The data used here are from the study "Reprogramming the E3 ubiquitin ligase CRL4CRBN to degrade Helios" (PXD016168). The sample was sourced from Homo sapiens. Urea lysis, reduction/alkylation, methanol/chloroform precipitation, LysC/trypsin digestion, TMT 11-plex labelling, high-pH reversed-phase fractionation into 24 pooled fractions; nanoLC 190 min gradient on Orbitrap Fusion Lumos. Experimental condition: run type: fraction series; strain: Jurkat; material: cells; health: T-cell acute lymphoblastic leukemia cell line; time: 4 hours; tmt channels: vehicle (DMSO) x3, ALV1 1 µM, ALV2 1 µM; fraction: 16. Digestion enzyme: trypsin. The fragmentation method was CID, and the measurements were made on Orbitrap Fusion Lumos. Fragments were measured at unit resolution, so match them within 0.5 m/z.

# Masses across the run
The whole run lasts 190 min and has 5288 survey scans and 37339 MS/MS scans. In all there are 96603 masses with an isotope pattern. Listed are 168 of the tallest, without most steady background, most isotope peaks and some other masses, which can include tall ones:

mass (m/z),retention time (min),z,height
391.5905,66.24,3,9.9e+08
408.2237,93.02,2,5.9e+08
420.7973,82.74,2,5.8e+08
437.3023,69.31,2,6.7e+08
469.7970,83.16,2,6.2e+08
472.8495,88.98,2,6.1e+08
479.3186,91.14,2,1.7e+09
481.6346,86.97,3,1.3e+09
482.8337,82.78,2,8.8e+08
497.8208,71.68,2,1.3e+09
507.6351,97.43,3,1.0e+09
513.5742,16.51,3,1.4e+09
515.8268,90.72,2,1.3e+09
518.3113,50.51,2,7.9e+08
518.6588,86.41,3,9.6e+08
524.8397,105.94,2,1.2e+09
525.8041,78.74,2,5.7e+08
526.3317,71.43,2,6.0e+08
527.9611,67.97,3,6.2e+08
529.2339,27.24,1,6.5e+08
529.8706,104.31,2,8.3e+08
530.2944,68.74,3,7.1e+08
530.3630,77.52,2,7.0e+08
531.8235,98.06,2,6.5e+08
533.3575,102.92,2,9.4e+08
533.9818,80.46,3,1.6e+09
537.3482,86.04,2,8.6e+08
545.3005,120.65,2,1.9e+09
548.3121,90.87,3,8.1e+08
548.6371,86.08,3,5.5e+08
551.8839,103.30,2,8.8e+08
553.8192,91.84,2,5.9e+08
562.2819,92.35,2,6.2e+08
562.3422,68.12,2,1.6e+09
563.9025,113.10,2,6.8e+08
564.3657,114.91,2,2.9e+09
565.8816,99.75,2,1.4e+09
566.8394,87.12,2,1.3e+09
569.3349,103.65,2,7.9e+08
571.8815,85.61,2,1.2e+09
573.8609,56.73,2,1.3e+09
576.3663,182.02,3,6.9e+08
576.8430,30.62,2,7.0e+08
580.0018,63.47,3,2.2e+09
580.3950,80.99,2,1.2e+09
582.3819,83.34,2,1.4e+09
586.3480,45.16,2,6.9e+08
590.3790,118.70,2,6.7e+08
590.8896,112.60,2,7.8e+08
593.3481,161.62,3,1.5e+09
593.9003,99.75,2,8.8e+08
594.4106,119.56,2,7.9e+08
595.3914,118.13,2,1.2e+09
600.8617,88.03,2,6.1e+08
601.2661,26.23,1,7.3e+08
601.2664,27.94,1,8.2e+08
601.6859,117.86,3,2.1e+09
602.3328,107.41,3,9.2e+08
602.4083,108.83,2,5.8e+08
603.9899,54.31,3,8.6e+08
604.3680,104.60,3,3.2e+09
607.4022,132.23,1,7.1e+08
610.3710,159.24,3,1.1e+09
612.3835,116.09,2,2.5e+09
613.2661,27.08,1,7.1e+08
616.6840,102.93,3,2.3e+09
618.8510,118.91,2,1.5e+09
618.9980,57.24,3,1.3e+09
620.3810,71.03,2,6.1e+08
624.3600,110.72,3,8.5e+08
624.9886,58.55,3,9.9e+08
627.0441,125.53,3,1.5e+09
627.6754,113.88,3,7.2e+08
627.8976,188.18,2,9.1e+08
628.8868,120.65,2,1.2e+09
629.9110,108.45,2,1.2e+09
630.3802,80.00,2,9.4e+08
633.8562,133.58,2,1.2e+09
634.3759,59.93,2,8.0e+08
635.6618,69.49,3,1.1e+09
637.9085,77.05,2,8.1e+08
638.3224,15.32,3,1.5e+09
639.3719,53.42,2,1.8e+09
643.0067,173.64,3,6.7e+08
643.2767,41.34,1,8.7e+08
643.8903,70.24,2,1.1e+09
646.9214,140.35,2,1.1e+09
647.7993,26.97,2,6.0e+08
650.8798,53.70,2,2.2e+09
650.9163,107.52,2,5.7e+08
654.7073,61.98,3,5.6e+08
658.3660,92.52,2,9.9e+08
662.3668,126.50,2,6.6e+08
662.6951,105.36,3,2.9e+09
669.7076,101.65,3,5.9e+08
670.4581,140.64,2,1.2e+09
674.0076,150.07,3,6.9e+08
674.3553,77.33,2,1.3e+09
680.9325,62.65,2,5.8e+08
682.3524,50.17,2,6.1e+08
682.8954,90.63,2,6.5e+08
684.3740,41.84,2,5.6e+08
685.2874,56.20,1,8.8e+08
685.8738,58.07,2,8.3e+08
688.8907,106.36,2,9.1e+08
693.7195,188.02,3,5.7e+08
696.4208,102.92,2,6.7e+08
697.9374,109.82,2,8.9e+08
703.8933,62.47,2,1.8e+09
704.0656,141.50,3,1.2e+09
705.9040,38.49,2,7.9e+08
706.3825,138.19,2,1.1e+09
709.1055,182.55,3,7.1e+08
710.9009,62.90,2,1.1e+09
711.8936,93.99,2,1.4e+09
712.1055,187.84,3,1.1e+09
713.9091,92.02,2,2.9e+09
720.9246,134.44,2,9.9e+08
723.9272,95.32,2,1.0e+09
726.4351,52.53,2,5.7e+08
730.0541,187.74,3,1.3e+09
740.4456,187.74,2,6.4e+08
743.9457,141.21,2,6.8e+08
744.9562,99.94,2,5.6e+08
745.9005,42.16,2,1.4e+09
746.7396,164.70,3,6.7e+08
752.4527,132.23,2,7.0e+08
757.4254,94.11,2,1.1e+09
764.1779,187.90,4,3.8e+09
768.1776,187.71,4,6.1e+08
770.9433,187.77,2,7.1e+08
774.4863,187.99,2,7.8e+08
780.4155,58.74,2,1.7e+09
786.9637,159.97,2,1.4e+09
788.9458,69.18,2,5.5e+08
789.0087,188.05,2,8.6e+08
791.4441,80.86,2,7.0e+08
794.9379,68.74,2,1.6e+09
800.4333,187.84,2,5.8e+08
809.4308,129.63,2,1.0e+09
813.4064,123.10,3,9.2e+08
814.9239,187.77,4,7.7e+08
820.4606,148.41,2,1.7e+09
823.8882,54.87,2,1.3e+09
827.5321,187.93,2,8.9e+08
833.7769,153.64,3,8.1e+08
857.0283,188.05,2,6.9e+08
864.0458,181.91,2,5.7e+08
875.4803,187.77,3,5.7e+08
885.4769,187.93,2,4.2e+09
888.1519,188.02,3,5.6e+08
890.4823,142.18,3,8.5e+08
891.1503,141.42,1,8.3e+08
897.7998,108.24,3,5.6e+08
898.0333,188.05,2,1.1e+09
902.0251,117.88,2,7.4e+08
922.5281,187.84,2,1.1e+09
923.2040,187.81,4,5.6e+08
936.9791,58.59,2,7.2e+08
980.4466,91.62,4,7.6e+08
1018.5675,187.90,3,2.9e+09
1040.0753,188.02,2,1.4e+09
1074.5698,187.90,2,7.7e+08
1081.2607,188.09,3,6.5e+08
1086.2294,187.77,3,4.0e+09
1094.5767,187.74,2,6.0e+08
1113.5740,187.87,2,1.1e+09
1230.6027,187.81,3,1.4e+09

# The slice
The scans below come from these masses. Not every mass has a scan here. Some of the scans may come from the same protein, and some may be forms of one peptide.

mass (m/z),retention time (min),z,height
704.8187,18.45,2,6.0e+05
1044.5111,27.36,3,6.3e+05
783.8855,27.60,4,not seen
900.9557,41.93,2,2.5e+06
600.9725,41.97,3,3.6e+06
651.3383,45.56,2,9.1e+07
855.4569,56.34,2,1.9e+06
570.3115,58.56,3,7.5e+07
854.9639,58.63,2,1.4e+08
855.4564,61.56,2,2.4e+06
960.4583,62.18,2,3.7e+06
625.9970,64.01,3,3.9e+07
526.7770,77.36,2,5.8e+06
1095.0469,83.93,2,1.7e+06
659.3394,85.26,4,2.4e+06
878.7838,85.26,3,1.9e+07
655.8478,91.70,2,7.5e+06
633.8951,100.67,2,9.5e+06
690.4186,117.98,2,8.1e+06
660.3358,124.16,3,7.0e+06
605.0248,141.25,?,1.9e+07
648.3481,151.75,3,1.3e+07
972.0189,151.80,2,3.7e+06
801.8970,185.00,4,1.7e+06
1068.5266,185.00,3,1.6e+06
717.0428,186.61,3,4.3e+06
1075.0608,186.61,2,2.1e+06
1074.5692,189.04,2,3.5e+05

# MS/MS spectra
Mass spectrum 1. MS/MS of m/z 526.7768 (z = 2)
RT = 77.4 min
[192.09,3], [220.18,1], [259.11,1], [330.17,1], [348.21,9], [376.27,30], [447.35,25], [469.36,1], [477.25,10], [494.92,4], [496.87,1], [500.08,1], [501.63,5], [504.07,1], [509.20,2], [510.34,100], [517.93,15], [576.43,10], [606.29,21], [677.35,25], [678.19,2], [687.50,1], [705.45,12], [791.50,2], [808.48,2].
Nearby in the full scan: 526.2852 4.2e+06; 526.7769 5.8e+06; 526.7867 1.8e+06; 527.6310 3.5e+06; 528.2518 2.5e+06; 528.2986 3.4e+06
Annotated peaks: none
Potential peptides: not identified

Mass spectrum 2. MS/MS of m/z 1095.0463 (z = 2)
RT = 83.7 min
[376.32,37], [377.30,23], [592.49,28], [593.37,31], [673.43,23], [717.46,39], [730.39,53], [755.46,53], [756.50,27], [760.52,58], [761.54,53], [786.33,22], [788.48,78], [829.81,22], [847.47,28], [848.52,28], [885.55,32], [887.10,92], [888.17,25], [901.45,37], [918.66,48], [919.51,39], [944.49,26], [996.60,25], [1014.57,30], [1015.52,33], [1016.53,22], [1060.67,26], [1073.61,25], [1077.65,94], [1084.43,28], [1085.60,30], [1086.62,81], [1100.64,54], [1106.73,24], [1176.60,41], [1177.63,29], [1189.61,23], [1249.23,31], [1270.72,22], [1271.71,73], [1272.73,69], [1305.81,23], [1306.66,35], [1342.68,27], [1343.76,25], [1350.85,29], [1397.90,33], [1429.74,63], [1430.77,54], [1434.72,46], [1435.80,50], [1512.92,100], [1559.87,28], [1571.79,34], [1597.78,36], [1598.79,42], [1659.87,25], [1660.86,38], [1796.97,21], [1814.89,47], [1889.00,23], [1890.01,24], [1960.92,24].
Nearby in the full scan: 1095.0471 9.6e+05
Annotated peaks:
376.32: y(1)
592.49: y(3)
755.46: y(4)
1084.43: y(7)
1270.72: y(8)
829.81: y(12)++
1889.00: y(14)
1176.60: b(9)
1305.81: b(10)
1434.72: b(11)
1597.78: b(12)
996.60: y(6)-NH3
901.45: b(7)-H2O
1085.60: precursor-H2O++
756.50: y(4) 13C
1177.63: b(9) 13C
1435.80: b(11) 13C
1598.79: b(12) 13C
1890.01: y(14) 13C
Potential peptides:
* [TMT6plex]-ATQ[Deamidated]TESAWAEEYSEK[TMT6plex] 0.85
* another sequence or form 0.15
Source protein: Protein FAM117B (FAM117B, Q6P1L5)

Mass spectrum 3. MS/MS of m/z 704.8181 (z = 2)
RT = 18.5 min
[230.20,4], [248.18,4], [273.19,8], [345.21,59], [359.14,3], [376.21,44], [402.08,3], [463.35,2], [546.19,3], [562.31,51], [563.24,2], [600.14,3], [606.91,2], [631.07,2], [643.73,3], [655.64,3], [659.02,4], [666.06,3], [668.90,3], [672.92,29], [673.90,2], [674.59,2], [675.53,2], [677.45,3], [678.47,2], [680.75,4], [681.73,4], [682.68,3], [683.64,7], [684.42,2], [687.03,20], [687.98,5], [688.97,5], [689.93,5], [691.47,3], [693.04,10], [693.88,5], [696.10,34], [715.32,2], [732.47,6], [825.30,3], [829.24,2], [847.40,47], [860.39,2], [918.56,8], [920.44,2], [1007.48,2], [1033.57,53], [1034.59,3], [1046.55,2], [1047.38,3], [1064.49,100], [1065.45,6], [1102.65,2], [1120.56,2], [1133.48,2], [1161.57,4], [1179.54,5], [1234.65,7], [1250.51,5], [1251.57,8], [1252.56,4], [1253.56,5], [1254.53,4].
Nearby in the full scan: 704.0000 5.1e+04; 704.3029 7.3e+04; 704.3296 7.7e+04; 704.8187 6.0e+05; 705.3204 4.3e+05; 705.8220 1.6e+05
Annotated peaks:
376.21: y(3)
562.31: y(5)
677.45: y(6)
920.44: y(8)
1007.48: y(9)
1064.49: y(10)
345.21: b(1)
732.47: b(5)
847.40: b(6)
918.56: b(7)
1033.57: b(8)
1120.56: b(9)
1234.65: b(10)
359.14: y(3)-NH3
1046.55: y(10)-H2O
1047.38: y(10)-NH3
715.32: b(5)-NH3
1102.65: b(9)-H2O
696.10: precursor-H2O++
563.24: y(5) 13C
1034.59: b(8) 13C
1065.45: y(10) 13C
Potential peptides:
* [TMT6plex]-N[Deamidated]GSGWDADSNR 0.99
Source protein: Trinucleotide repeat-containing gene 6C protein (TNRC6C, Q9HCJ0)

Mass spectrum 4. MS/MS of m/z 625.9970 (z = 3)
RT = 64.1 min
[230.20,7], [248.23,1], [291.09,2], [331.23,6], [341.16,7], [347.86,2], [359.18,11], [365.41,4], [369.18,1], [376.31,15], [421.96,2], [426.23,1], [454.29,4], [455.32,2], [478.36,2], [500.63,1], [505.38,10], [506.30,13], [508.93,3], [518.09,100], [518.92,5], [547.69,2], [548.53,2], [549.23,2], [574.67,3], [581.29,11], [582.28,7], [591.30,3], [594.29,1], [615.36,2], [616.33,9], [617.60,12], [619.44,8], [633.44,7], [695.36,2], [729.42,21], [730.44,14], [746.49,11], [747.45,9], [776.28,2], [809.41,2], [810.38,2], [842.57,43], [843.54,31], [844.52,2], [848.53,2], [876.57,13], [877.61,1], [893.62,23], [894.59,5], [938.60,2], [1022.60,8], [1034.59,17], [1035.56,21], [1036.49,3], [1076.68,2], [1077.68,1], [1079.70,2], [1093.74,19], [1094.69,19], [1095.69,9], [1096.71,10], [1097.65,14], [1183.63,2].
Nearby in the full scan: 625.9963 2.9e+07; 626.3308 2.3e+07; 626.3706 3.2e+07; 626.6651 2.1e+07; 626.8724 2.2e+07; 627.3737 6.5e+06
Annotated peaks:
581.29: y(5)
809.41: y(7)
1034.59: y(9)
518.09: y(9)++
359.18: b(1)
616.33: b(3)
729.42: b(4)
842.57: b(5)
508.93: y(9)-H2O++
331.23: a(1)
Potential peptides:
* [TMT6plex]-EEQLIPQDIPDGHR 0.99
Source protein: Protein FAM117B (FAM117B, Q6P1L5)

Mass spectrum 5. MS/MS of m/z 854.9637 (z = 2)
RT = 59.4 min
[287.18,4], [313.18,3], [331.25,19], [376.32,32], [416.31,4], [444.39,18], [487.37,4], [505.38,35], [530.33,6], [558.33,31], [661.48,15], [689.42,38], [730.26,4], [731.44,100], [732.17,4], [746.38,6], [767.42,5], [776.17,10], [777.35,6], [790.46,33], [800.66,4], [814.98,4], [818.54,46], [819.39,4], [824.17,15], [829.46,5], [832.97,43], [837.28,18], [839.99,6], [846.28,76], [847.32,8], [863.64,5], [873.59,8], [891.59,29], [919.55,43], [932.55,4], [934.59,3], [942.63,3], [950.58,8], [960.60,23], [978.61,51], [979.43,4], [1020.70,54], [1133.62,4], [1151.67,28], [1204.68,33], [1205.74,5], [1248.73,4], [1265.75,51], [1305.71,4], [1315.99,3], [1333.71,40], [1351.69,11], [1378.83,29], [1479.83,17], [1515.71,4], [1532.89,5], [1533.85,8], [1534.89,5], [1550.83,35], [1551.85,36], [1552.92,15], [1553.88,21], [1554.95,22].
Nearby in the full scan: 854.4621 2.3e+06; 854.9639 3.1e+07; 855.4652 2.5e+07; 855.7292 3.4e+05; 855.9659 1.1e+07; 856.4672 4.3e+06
Annotated peaks:
376.32: y(1)
505.38: y(2)
731.44: y(4)
818.54: y(5)
919.55: y(6)
1020.70: y(7)
1151.67: y(8)
1265.75: y(9)
1378.83: y(10)
331.25: b(1)
444.39: b(2)
558.33: b(3)
689.42: b(4)
790.46: b(5)
891.59: b(6)
978.61: b(7)
1204.68: b(9)
1333.71: b(10)
487.37: y(2)-H2O
1133.62: y(8)-H2O
1248.73: y(9)-NH3
873.59: b(6)-H2O
960.60: b(7)-H2O
416.31: a(2)
530.33: a(3)
661.48: a(4)
863.64: a(6)
950.58: a(7)
1305.71: a(10)
846.28: precursor-H2O++
819.39: y(5) 13C
979.43: b(7) 13C
1205.74: b(9) 13C
Potential peptides:
* [TMT6plex]-TLNMTTSPEEK[TMT6plex] 0.99
Source protein: GMP synthase [glutamine-hydrolyzing] (GMPS, P49915)

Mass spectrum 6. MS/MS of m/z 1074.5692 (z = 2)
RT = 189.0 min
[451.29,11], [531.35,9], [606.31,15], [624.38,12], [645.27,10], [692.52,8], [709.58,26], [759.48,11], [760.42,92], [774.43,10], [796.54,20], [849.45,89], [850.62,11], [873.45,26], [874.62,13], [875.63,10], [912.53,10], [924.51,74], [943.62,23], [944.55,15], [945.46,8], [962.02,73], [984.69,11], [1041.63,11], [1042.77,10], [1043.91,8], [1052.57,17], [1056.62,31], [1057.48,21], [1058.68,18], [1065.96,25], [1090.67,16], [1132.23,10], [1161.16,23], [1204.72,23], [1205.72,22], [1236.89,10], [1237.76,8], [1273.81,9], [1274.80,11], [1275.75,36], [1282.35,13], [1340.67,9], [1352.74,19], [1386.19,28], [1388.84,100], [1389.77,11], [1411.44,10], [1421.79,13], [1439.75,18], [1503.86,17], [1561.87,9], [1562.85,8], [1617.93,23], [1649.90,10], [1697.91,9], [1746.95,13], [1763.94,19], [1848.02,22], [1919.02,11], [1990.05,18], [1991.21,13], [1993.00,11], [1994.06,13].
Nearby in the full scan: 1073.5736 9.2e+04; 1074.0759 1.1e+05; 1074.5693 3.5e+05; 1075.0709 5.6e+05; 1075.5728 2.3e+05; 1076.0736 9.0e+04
Annotated peaks:
709.58: y(6)
796.54: y(7)
943.62: y(8)
1090.67: y(9)
1204.72: y(10)
1275.75: y(11)
1388.84: y(12)
1503.86: y(13)
1617.93: y(14)
1746.95: y(15)
1848.02: y(16)
924.51: y(16)++
531.35: b(3)
645.27: b(4)
760.42: b(5)
873.45: b(6)
944.55: b(7)
1352.74: b(10)
1439.75: b(11)
1649.90: b(13)
1763.94: b(14)
692.52: y(6)-NH3
1041.63: b(8)-NH3
1421.79: b(11)-H2O
1065.96: precursor-H2O++
874.62: b(6) 13C
945.46: b(7) 13C
1389.77: y(12) 13C
Potential peptides:
* [TMT6plex]-ATENDIANFFSPLNPIR 0.99
Source protein: Heterogeneous nuclear ribonucleoprotein H3 (HNRNPH3, P31942)

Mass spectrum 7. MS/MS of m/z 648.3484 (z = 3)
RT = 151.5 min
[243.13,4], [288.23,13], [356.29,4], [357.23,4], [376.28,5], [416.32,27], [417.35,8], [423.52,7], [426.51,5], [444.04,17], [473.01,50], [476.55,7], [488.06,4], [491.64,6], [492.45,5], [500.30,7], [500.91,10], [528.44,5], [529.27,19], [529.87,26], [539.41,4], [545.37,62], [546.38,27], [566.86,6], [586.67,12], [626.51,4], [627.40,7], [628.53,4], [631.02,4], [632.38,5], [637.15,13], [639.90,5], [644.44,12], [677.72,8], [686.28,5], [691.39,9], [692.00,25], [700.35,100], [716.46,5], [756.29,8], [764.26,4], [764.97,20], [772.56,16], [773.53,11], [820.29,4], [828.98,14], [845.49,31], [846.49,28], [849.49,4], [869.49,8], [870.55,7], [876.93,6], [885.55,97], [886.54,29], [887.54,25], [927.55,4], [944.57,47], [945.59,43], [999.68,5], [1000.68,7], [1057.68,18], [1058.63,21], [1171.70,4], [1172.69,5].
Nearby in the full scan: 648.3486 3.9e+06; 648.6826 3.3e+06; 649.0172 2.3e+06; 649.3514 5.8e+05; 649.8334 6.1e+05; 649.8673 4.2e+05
Annotated peaks:
288.23: y(2)
416.32: y(3)
545.37: y(4)
644.44: y(5)
772.56: y(6)
444.04: y(7)++
999.68: y(8)
500.30: y(8)++
716.46: b(4)
845.49: b(5)
944.57: b(6)
473.01: b(6)++
1057.68: b(7)
529.27: b(7)++
1171.70: b(8)
586.67: b(8)++
700.35: b(10)++
626.51: y(5)-H2O
627.40: y(5)-NH3
869.49: y(7)-NH3
417.35: y(3) 13C
546.38: y(4) 13C
628.53: y(5)-NH3 13C
Potential peptides:
* [TMT6plex]-VEEEEVLNQVEQLR 0.99
Source protein: Telomerase-binding protein EST1A (SMG6, Q86US8)

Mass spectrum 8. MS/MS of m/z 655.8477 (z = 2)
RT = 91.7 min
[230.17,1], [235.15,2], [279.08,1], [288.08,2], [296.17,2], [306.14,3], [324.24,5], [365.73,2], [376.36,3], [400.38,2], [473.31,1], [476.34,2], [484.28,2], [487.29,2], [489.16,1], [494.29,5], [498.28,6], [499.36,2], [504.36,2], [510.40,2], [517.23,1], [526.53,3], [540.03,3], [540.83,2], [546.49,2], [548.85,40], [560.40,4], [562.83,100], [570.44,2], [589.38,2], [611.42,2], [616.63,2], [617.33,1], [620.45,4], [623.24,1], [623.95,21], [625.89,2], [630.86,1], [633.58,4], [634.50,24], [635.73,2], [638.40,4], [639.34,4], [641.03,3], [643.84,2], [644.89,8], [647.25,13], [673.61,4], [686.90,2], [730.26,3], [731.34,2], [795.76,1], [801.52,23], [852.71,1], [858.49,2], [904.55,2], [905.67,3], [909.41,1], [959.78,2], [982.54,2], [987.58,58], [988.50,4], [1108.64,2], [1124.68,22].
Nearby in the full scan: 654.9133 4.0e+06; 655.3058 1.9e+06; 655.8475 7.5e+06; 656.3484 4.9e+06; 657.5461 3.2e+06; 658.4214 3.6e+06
Annotated peaks:
324.24: y(3)
510.40: y(4)
638.40: y(6)
376.36: y(7)++
560.40: b(3)
673.61: b(4)
801.52: b(6)
987.58: b(7)
1124.68: b(8)
562.83: b(8)++
306.14: y(3)-H2O
620.45: y(6)-H2O
647.25: precursor-H2O++
988.50: b(7) 13C
Potential peptides:
* [TMT6plex]-VAC[Carbamidomethyl]IGAWHPA 0.99
Source protein: Large ribosomal subunit protein uL3 (RPL3, P39023) (or a close relative)

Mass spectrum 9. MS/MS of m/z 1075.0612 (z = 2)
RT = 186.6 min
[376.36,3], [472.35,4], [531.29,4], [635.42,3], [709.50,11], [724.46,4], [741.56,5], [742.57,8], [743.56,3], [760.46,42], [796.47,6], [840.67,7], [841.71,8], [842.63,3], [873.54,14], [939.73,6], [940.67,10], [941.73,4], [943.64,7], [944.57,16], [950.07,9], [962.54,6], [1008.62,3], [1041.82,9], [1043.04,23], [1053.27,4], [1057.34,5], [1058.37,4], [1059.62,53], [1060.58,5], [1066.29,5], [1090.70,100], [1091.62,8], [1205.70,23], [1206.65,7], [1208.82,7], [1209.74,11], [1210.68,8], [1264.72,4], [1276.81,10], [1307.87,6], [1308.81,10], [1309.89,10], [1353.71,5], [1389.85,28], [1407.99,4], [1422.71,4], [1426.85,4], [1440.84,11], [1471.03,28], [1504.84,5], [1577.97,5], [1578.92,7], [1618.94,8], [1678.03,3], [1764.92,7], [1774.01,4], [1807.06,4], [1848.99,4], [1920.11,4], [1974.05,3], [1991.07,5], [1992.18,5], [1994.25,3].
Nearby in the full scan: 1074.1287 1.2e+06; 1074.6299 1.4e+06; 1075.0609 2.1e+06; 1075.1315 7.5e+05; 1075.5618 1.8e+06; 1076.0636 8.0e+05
Relative to scan 6, the neutral mass is about 0.98 Da heavier. Recurring here: scan 6's b(3), b(5), b(6), b(7), y(6), y(7), y(8) and y(9).
Annotated peaks:
709.50: y(6)
796.47: y(7)
943.64: y(8)
472.35: y(8)++
1090.70: y(9)
1205.70: y(10)
1276.81: y(11)
1389.85: y(12)
1504.84: y(13)
1618.94: y(14)
1848.99: y(16)
531.29: b(3)
760.46: b(5)
873.54: b(6)
944.57: b(7)
1059.62: b(8)
1206.65: b(9)
1353.71: b(10)
1440.84: b(11)
1764.92: b(14)
742.57: b(5)-H2O
1422.71: b(11)-H2O
1066.29: precursor-H2O++
1060.58: b(8) 13C
1091.62: y(9) 13C
Potential peptides:
* [TMT6plex]-ATENDIAN[Deamidated]FFSPLNPIR 0.99
Source protein: Heterogeneous nuclear ribonucleoprotein H3 (HNRNPH3, P31942)

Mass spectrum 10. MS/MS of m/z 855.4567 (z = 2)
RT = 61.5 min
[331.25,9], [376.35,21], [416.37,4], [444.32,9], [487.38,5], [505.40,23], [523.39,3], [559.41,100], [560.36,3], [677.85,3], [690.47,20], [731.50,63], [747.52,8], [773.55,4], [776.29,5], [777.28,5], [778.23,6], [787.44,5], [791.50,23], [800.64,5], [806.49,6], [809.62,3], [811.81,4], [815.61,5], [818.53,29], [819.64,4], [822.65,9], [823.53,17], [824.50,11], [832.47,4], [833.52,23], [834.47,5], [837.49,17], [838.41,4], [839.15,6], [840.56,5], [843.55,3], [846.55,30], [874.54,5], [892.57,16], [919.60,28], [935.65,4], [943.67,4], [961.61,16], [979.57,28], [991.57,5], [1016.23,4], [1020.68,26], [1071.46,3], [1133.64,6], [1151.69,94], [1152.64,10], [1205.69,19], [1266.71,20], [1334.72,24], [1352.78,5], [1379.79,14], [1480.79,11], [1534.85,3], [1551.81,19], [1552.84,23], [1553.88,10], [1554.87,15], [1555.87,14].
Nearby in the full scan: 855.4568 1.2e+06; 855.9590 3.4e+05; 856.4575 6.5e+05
Against scan 5, the neutral mass is about 0.99 Da heavier. Shared peaks include scan 5's b(2), y(1), y(2), y(4), y(5), y(6), y(7) and y(8).
Annotated peaks:
376.35: y(1)
505.40: y(2)
731.50: y(4)
818.53: y(5)
919.60: y(6)
1020.68: y(7)
1151.69: y(8)
1266.71: y(9)
1379.79: y(10)
331.25: b(1)
444.32: b(2)
559.41: b(3)
690.47: b(4)
791.50: b(5)
892.57: b(6)
979.57: b(7)
1205.69: b(9)
1334.72: b(10)
487.38: y(2)-H2O
800.64: y(5)-H2O
1133.64: y(8)-H2O
773.55: b(5)-H2O
874.54: b(6)-H2O
961.61: b(7)-H2O
416.37: a(2)
846.55: precursor-H2O++
560.36: b(3) 13C
819.64: y(5) 13C
1152.64: y(8) 13C
Potential peptides:
* [TMT6plex]-TLN[Deamidated]MTTSPEEK[TMT6plex] 0.99
Source protein: GMP synthase [glutamine-hydrolyzing] (GMPS, P49915)

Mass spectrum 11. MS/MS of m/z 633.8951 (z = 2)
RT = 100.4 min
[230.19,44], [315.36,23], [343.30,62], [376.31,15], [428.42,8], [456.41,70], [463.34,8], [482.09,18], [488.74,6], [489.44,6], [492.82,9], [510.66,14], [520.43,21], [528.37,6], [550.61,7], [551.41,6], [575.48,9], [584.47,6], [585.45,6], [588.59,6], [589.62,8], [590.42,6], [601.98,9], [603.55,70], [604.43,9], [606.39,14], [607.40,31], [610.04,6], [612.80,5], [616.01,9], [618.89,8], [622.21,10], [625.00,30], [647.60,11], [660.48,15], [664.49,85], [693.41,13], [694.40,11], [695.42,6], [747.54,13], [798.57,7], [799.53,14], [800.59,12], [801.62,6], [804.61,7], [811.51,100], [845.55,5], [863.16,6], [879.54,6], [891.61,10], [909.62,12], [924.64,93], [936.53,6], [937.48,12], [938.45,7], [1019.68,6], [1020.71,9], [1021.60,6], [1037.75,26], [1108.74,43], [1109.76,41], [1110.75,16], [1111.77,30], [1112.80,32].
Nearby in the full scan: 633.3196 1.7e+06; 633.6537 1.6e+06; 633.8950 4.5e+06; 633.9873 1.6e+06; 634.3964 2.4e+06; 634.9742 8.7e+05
Annotated peaks:
376.31: y(1)
463.34: y(2)
520.43: y(3)
607.40: y(4)
664.49: y(5)
811.51: y(6)
924.64: y(7)
343.30: b(1)
456.41: b(2)
603.55: b(3)
660.48: b(4)
747.54: b(5)
804.61: b(6)
891.61: b(7)
315.36: a(1)
428.42: a(2)
575.48: a(3)
625.00: precursor-H2O++
604.43: b(3) 13C
Potential peptides:
* [TMT6plex]-LLFGSGSK[TMT6plex] 0.99
Source protein: Telomerase-binding protein EST1A (SMG6, Q86US8)

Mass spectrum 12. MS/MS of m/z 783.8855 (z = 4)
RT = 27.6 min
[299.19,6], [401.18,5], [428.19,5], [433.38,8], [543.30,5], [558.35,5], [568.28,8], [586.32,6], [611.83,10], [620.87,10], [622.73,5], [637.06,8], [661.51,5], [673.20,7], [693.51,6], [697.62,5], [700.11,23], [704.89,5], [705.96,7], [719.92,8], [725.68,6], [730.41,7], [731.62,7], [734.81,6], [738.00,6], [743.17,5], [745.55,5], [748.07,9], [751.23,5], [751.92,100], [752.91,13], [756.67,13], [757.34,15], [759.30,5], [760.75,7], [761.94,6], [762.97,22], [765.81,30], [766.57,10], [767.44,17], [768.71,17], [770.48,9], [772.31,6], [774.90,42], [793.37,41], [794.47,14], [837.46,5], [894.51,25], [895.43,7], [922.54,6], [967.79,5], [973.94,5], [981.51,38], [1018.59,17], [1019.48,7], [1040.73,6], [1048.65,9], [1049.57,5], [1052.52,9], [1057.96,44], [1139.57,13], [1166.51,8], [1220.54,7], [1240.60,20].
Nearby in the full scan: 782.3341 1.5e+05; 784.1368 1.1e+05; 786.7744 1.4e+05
Annotated peaks:
433.38: y(2)
661.51: y(4)
922.54: y(7)
757.34: y(13)++
894.51: y(16)++
1057.96: y(20)++
793.37: b(5)
730.41: y(5)-H2O
1018.59: b(7) or y(8)-NH3
794.47: b(5) 13C
Potential peptides:
* [TMT6plex]-TC[Carbamidomethyl]SSQPQPAGTSTSTSTSTISSSNNGK[TMT6plex] picked at isotope +1 0.90
Source protein: Trinucleotide repeat-containing gene 6C protein (TNRC6C, Q9HCJ0)

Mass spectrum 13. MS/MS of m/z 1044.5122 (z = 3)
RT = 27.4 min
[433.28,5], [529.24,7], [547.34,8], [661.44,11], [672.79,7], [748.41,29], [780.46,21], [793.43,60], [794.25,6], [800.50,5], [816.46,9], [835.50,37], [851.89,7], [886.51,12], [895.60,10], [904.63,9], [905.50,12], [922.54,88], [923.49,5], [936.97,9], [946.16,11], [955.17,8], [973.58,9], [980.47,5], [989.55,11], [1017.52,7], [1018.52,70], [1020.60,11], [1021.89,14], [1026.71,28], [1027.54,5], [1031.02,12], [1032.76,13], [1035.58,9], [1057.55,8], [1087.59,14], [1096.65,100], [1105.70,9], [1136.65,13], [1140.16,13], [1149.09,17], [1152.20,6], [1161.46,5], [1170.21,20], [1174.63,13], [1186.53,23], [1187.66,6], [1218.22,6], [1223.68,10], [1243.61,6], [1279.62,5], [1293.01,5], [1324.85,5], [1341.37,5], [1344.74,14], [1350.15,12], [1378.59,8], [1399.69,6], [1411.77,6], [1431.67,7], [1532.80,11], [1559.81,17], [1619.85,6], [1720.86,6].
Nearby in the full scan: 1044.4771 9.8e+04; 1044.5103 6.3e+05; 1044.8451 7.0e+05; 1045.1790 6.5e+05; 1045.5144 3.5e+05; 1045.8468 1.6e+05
Annotated peaks:
433.28: y(2)
547.34: y(3)
661.44: y(4)
748.41: y(5)
835.50: y(6)
922.54: y(7)
1035.58: y(8)
1136.65: y(9)
1223.68: y(10)
1324.85: y(11)
1411.77: y(12)
800.50: y(14)++
973.58: y(18)++
1057.55: y(20)++
1170.21: y(22)++
793.43: b(5)
1018.52: b(7)
1186.53: b(9)
1243.61: b(10)
1344.74: b(11)
1431.67: b(12)
1532.80: b(13)
1619.85: b(14)
1720.86: b(15)
904.63: b(16)++
955.17: b(17)++
1105.70: b(20)++
1149.09: b(21)++
1293.01: b(24)++
1350.15: b(25)++
1378.59: b(26)++
905.50: y(7)-NH3
1017.52: y(8)-H2O
851.89: b(15)-H2O++
895.60: b(16)-H2O++
946.16: b(17)-H2O++
989.55: b(18)-H2O++
1096.65: b(20)-H2O++
1140.16: b(21)-H2O++
1341.37: b(25)-H2O++
1087.59: a(8)
794.25: b(5) 13C
923.49: y(7) 13C
1187.66: b(9) 13C
Potential peptides:
* [TMT6plex]-TC[Carbamidomethyl]SSQPQPAGTSTSTSTSTISSSNNGK[TMT6plex] 0.99
Source protein: Trinucleotide repeat-containing gene 6C protein (TNRC6C, Q9HCJ0)

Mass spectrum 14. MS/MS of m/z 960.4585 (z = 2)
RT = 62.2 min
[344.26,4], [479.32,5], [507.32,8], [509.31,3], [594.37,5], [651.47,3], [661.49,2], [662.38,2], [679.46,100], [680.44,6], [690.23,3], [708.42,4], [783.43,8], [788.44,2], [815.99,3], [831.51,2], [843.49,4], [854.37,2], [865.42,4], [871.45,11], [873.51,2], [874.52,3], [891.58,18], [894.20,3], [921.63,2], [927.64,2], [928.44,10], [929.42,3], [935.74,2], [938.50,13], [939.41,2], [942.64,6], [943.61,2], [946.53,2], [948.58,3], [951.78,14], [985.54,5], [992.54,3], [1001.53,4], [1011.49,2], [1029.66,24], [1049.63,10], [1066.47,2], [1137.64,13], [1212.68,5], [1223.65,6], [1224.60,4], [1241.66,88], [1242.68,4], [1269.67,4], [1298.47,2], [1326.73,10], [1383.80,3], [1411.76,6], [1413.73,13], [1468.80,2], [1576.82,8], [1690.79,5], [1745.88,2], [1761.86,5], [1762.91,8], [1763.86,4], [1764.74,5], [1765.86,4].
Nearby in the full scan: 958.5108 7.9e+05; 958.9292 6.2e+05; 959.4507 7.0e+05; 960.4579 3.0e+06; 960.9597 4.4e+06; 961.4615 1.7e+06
Annotated peaks:
509.31: y(5)
679.46: y(7)
891.58: y(9)
992.54: y(10)
1049.63: y(11)
1212.68: y(12)
1269.67: y(13)
1326.73: y(14)
1413.73: y(15)
1576.82: y(16)
344.26: b(1)
507.32: b(2)
594.37: b(3)
651.47: b(4)
708.42: b(5)
871.45: b(6)
928.44: b(7)
1029.66: b(8)
1241.66: b(10)
1411.76: b(12)
1468.80: b(13)
1745.88: b(16)
661.49: y(7)-H2O
662.38: y(7)-NH3
873.51: y(9)-H2O
874.52: y(9)-NH3
1011.49: b(8)-H2O
1223.65: b(10)-H2O
479.32: a(2)
843.49: a(6)
1001.53: a(8)
1383.80: a(12)
951.78: precursor-H2O++
929.42: b(7) 13C
1242.68: b(10) 13C
Potential peptides:
* [TMT6plex]-NYSGGYGTPDGLGGYGR 0.99
Source protein: Heterogeneous nuclear ribonucleoprotein H3 (HNRNPH3, P31942)

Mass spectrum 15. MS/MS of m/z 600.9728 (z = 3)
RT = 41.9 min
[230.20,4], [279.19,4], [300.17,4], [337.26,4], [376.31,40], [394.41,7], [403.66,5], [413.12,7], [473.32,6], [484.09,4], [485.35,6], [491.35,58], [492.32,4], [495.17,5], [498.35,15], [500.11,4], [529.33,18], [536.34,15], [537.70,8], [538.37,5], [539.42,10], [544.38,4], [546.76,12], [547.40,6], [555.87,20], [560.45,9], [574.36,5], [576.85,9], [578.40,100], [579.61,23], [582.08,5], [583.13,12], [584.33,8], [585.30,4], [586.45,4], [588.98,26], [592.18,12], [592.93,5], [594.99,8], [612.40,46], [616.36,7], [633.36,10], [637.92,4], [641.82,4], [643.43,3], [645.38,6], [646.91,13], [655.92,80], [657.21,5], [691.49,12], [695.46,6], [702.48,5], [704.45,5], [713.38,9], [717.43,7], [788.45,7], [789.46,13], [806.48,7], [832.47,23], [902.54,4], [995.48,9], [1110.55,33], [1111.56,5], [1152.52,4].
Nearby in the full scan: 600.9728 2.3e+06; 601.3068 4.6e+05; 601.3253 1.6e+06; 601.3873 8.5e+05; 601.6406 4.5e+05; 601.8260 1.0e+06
Annotated peaks:
376.31: y(1)
491.35: y(2)
578.40: y(3)
691.49: y(4)
806.48: y(5)
485.35: y(6)++
529.33: b(3)
616.36: b(4)
717.43: b(5)
832.47: b(6)
995.48: b(7)
498.35: b(7)++
1110.55: b(8)
555.87: b(8)++
612.40: b(9)++
655.92: b(10)++
713.38: b(11)++
473.32: y(2)-H2O
560.45: y(3)-H2O
788.45: y(5)-H2O
789.46: y(5)-NH3
546.76: b(8)-H2O++
646.91: b(10)-H2O++
704.45: b(11)-H2O++
594.99: precursor-H2O+++
492.32: y(2) 13C
1111.56: b(8) 13C
Potential peptides:
* [TMT6plex]-NNASTDYDLSDK[TMT6plex] 0.99
Source protein: Large ribosomal subunit protein uL3 (RPL3, P39023)

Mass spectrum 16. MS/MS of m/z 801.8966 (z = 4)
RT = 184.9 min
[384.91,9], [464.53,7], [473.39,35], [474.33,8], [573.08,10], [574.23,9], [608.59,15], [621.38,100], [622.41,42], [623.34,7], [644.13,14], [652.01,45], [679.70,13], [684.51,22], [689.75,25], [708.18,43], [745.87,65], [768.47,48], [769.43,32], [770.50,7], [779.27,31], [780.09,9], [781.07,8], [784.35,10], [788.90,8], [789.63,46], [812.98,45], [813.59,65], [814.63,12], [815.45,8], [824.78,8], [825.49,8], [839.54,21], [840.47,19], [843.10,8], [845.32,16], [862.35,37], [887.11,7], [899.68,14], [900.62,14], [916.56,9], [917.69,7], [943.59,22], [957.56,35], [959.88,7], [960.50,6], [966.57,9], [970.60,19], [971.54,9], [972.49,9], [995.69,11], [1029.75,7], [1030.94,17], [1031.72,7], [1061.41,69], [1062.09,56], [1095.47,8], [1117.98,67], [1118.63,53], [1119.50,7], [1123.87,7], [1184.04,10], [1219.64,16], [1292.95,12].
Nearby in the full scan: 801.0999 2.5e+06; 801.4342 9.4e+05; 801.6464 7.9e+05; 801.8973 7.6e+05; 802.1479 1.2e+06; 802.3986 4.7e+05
Annotated peaks:
621.38: y(5)
768.47: y(6)
384.91: y(6)++
839.54: y(7)
970.60: y(8)
788.90: y(14)++
824.78: y(15)++
1030.94: y(20)++
1095.47: y(21)++
916.56: b(7)
573.08: b(9)++
608.59: b(10)++
644.13: b(11)++
779.27: b(14)++
843.10: b(16)++
899.68: b(17)++
1061.41: b(20)++
1117.98: b(21)++
473.39: a(3)
622.41: y(5) 13C
971.54: y(8) 13C
Potential peptides:
* [TMT6plex]-VTAGNDEVEAAAQAAGIHDAIMAFPEGYR picked at isotope +1 0.65
* [TMT6plex]-VTAGN[Deamidated]DEVEAAAQAAGIHDAIMAFPEGYR 0.15
* [TMT6plex]-VTAGNDEVEAAAQ[Deamidated]AAGIHDAIMAFPEGYR 0.10
Either deamidation, or the instrument picked a heavier isotope.
Source protein: ATP-binding cassette sub-family B member 6 (ABCB6, Q9NP58)

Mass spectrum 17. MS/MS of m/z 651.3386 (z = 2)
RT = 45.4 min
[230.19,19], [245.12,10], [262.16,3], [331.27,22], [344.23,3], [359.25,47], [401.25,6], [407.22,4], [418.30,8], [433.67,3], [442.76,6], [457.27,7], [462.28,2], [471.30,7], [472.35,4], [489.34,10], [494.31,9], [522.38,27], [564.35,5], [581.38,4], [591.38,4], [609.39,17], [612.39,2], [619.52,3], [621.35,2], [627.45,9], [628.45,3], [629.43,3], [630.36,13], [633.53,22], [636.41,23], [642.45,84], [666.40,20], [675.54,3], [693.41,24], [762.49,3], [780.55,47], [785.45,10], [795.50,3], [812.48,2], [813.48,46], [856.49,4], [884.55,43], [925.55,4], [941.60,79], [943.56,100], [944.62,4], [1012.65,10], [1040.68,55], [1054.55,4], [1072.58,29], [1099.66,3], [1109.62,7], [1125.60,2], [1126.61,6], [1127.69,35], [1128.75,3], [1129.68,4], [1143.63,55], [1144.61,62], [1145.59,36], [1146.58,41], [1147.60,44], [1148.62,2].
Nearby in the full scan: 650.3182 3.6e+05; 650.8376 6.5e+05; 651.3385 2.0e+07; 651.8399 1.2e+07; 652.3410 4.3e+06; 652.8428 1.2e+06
Annotated peaks:
262.16: y(2)
418.30: y(4)
489.34: y(5)
636.41: y(6)
693.41: y(7)
780.55: y(8)
943.56: y(9)
359.25: b(1)
522.38: b(2)
609.39: b(3)
666.40: b(4)
813.48: b(5)
884.55: b(6)
941.60: b(7)
1040.68: b(8)
1127.69: b(9)
344.23: y(3)-NH3
401.25: y(4)-NH3
471.30: y(5)-H2O
675.54: y(7)-H2O
762.49: y(8)-H2O
925.55: y(9)-H2O
591.38: b(3)-H2O
795.50: b(5)-H2O
1109.62: b(9)-H2O
331.27: a(1)
494.31: a(2)
581.38: a(3)
785.45: a(5)
856.49: a(6)
1012.65: a(8)
1099.66: a(9)
245.12: y(2)-NH3 or y(5)++
642.45: precursor-H2O++
944.62: y(9) 13C
1128.75: b(9) 13C
Potential peptides:
* [TMT6plex]-EYSGFAGVSR 0.99
Source protein: Bcl-2-associated transcription factor 1 (BCLAF1, Q9NYF8)

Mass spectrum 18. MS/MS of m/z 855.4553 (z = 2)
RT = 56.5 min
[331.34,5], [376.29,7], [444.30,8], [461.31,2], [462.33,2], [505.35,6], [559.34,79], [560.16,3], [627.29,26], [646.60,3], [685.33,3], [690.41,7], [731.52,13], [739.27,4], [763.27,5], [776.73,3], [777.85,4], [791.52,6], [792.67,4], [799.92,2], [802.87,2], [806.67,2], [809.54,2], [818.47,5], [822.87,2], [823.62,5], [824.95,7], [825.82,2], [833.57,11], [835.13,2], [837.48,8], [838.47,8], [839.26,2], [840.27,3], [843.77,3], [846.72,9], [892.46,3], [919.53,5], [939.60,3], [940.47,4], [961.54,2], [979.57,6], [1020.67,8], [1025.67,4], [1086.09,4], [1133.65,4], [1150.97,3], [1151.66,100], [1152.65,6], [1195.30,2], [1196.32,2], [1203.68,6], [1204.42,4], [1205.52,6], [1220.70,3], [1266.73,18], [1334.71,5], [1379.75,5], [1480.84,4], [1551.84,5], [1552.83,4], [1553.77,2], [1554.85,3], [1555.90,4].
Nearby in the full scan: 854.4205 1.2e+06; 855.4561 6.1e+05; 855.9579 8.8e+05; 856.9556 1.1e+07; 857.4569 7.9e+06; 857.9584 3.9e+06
Same precursor as scan 10, but 5 min earlier. Recurring here: scan 10's y(2), y(4), y(5), y(6), y(7), y(8), y(9) and y(10).
Annotated peaks:
376.29: y(1)
505.35: y(2)
731.52: y(4)
818.47: y(5)
919.53: y(6)
1020.67: y(7)
1151.66: y(8)
1266.73: y(9)
1379.75: y(10)
331.34: b(1)
444.30: b(2)
559.34: b(3)
690.41: b(4)
791.52: b(5)
892.46: b(6)
979.57: b(7)
1205.52: b(9)
1334.71: b(10)
1133.65: y(8)-H2O
961.54: b(7)-H2O
846.72: precursor-H2O++
560.16: b(3) 13C
792.67: b(5) 13C
1152.65: y(8) 13C
Potential peptides:
* [TMT6plex]-TLN[Deamidated]MTTSPEEK[TMT6plex] 0.99
Source protein: GMP synthase [glutamine-hydrolyzing] (GMPS, P49915)

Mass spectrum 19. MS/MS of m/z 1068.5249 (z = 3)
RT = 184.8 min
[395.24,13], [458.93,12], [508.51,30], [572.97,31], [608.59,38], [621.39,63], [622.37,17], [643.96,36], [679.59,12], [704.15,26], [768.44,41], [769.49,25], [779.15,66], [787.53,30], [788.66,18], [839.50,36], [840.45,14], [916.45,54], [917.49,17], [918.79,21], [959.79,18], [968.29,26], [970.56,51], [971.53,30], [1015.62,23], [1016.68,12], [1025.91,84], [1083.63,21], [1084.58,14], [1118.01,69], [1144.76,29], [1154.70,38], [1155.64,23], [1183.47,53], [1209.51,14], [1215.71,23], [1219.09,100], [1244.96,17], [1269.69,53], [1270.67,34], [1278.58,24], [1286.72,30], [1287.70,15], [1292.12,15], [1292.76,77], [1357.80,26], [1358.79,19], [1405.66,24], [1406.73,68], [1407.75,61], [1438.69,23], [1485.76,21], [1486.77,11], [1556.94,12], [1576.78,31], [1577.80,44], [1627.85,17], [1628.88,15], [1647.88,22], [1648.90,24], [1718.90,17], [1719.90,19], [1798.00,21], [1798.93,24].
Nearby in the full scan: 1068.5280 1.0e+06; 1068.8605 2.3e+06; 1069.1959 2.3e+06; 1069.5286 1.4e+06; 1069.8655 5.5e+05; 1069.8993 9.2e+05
Annotated peaks:
395.24: y(3)
621.39: y(5)
768.44: y(6)
839.50: y(7)
970.56: y(8)
1083.63: y(9)
1154.70: y(10)
1269.69: y(11)
1406.73: y(12)
704.15: y(12)++
1576.78: y(14)
1647.88: y(15)
1718.90: y(16)
787.53: b(6)
916.45: b(7)
458.93: b(7)++
1015.62: b(8)
508.51: b(8)++
1215.71: b(10)
608.59: b(10)++
1286.72: b(11)
1357.80: b(12)
679.59: b(12)++
1485.76: b(13)
1556.94: b(14)
779.15: b(14)++
1627.85: b(15)
1798.00: b(17)
968.29: b(18)++
1025.91: b(19)++
1118.01: b(21)++
1183.47: b(22)++
1219.09: b(23)++
1292.12: b(24)++
1405.66: b(26)++
1144.76: y(22)++ or b(9)
622.37: y(5) 13C
788.66: b(6) 13C
840.45: y(7) 13C
917.49: b(7) 13C
971.53: y(8) 13C
1016.68: b(8) 13C
1084.58: y(9) 13C
1155.64: y(10) 13C
1270.67: y(11) 13C
1287.70: b(11) 13C
1358.79: b(12) 13C
1407.75: y(12) 13C
1486.77: b(13) 13C
1628.88: b(15) 13C
1648.90: y(15) 13C
1719.90: y(16) 13C
1798.93: b(17) 13C
Potential peptides:
* [TMT6plex]-VTAGNDEVEAAAQAAGIHDAIMAFPEGYR 0.99
Source protein: ATP-binding cassette sub-family B member 6 (ABCB6, Q9NP58)

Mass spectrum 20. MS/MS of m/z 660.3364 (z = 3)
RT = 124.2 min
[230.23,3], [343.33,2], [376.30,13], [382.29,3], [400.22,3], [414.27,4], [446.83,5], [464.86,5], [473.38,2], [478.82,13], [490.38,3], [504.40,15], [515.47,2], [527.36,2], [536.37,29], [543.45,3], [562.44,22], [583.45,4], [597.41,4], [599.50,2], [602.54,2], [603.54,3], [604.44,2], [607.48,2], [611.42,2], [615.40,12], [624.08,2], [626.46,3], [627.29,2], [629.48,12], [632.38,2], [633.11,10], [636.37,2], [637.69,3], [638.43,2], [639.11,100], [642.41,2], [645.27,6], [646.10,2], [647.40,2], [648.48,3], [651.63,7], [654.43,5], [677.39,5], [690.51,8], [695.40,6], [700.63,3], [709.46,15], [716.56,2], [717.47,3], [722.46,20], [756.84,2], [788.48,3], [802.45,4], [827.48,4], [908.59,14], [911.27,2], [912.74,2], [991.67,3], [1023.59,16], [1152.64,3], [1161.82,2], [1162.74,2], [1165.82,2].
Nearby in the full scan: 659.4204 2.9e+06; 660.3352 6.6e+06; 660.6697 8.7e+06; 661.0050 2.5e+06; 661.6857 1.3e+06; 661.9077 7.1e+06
Annotated peaks:
376.30: y(1)
562.44: y(2)
722.46: y(3)
908.59: y(4)
1023.59: y(5)
1152.64: y(6)
343.33: b(1)
543.45: b(3)
690.51: b(4)
827.48: b(5)
414.27: b(5)++
478.82: b(6)++
536.37: b(7)++
629.48: b(8)++
709.46: b(9)++
802.45: b(10)++
515.47: a(3)
Potential peptides:
* [TMT6plex]-ISIM[Oxidation]HEDWC[Carbamidomethyl]WK[TMT6plex] 0.99
Source protein: BOS complex subunit NOMO1 (NOMO1, Q15155) (or a close relative)

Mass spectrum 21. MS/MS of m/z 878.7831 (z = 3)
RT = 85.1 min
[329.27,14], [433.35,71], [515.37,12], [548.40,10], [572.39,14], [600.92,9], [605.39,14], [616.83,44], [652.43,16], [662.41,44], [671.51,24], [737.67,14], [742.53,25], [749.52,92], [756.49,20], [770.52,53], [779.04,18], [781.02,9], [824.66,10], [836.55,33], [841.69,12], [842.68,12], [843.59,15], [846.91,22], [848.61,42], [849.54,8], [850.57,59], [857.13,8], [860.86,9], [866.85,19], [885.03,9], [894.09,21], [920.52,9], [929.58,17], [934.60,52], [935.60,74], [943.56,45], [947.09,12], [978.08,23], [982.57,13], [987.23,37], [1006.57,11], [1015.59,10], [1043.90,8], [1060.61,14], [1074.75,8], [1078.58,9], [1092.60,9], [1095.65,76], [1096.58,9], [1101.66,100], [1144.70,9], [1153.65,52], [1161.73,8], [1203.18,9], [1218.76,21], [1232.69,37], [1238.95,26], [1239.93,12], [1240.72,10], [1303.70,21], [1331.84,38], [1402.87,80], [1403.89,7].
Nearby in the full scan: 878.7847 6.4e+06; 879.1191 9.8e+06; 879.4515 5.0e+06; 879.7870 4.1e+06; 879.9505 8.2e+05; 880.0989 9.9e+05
Annotated peaks:
433.35: y(2)
548.40: y(3)
605.39: y(4)
662.41: y(5)
749.52: y(6)
848.61: y(7)
935.60: y(8)
1095.65: y(9)
1232.69: y(10)
616.83: y(10)++
1303.70: y(11)
652.43: y(11)++
737.67: y(13)++
781.02: y(14)++
824.66: y(15)++
947.09: y(18)++
982.57: y(19)++
1060.61: y(21)++
1153.65: y(22)++
329.27: b(1)
515.37: b(2)
572.39: b(3)
671.51: b(4)
742.53: b(5)
843.59: b(6)
1074.75: b(9)
1161.73: b(10)
1218.76: b(11)
1331.84: b(12)
1402.87: b(13)
770.52: b(14)++
850.57: b(15)++
894.09: b(16)++
943.56: b(17)++
987.23: b(18)++
1015.59: b(19)++
1101.66: b(21)++
1078.58: y(9)-NH3
600.92: b(11)-H2O++
841.69: b(15)-H2O++
885.03: b(16)-H2O++
934.60: b(17)-H2O++
978.08: b(18)-H2O++
1006.57: b(19)-H2O++
1092.60: b(21)-H2O++
1144.70: y(22)-H2O++ or b(10)-NH3
849.54: y(7) 13C
1096.58: y(9) 13C
1403.89: b(13) 13C
Potential peptides:
* [TMT6plex]-VWGVATGSSSGLAHC[Carbamidomethyl]SVSGGDGK[TMT6plex] 0.99
Source protein: Trinucleotide repeat-containing gene 6C protein (TNRC6C, Q9HCJ0)

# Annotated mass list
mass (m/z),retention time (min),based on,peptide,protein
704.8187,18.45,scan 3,[TMT6plex]-N[Deamidated]GSGWDADSNR,TNRC6C
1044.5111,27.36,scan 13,[TMT6plex]-TC[Carbamidomethyl]SSQPQPAGTSTSTSTSTISSSNNGK[TMT6plex],TNRC6C
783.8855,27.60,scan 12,[TMT6plex]-TC[Carbamidomethyl]SSQPQPAGTSTSTSTSTISSSNNGK[TMT6plex] picked at isotope +1,TNRC6C
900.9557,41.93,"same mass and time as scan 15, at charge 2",[TMT6plex]-NNASTDYDLSDK[TMT6plex],RPL3
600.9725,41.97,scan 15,[TMT6plex]-NNASTDYDLSDK[TMT6plex],RPL3
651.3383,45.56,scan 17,[TMT6plex]-EYSGFAGVSR,BCLAF1
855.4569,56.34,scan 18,[TMT6plex]-TLN[Deamidated]MTTSPEEK[TMT6plex],GMPS
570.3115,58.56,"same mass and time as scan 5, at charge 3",[TMT6plex]-TLNMTTSPEEK[TMT6plex],GMPS
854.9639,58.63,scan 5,[TMT6plex]-TLNMTTSPEEK[TMT6plex],GMPS
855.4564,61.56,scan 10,[TMT6plex]-TLN[Deamidated]MTTSPEEK[TMT6plex],GMPS
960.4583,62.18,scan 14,[TMT6plex]-NYSGGYGTPDGLGGYGR,HNRNPH3
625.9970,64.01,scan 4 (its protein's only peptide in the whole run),[TMT6plex]-EEQLIPQDIPDGHR,FAM117B (rests on one peptide)
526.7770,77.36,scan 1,unlabelled,-
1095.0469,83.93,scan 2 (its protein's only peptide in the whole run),[TMT6plex]-ATQ[Deamidated]TESAWAEEYSEK[TMT6plex],FAM117B (rests on one peptide)
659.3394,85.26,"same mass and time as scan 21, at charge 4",[TMT6plex]-VWGVATGSSSGLAHC[Carbamidomethyl]SVSGGDGK[TMT6plex],TNRC6C
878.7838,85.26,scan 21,[TMT6plex]-VWGVATGSSSGLAHC[Carbamidomethyl]SVSGGDGK[TMT6plex],TNRC6C
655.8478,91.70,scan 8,[TMT6plex]-VAC[Carbamidomethyl]IGAWHPA,RPL3 (or a close relative)
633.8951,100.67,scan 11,[TMT6plex]-LLFGSGSK[TMT6plex],SMG6
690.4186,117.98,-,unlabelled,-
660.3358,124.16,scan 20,[TMT6plex]-ISIM[Oxidation]HEDWC[Carbamidomethyl]WK[TMT6plex],NOMO1 (or a close relative)
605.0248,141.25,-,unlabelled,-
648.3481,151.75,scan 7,[TMT6plex]-VEEEEVLNQVEQLR,SMG6
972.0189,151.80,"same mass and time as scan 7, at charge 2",[TMT6plex]-VEEEEVLNQVEQLR,SMG6
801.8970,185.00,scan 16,[TMT6plex]-VTAGNDEVEAAAQAAGIHDAIMAFPEGYR picked at isotope +1 (uncertain),ABCB6
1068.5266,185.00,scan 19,[TMT6plex]-VTAGNDEVEAAAQAAGIHDAIMAFPEGYR,ABCB6
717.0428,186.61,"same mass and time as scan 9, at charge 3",[TMT6plex]-ATENDIAN[Deamidated]FFSPLNPIR,HNRNPH3
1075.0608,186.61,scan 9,[TMT6plex]-ATENDIAN[Deamidated]FFSPLNPIR,HNRNPH3
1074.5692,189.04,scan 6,[TMT6plex]-ATENDIANFFSPLNPIR,HNRNPH3

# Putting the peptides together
- Scans 2 and 4: 2 peptides of Protein FAM117B (FAM117B, Q6P1L5). These scans cover residues 249-263 and 364-377 of its 589 residues.
- Scans 3, 12, 13 and 21: 3 peptides of Trinucleotide repeat-containing gene 6C protein (TNRC6C, Q9HCJ0). These scans cover residues 35-61, 261-283 and 825-835 of its 1936 residues.
- Scans 6, 9 and 14: 2 peptides of Heterogeneous nuclear ribonucleoprotein H3 (HNRNPH3, P31942). These scans cover residues 206-222 and 307-323 of its 346 residues.
- Scans 7 and 11: 2 peptides of Telomerase-binding protein EST1A (SMG6, Q86US8). These scans cover residues 163-176 and 434-441 of its 1419 residues.
- Scans 8 and 15: 2 peptides of Large ribosomal subunit protein uL3 (RPL3, P39023). These scans cover residues 251-260 and 301-312 of its 403 residues. 1 of the peptides could also come from a close relative.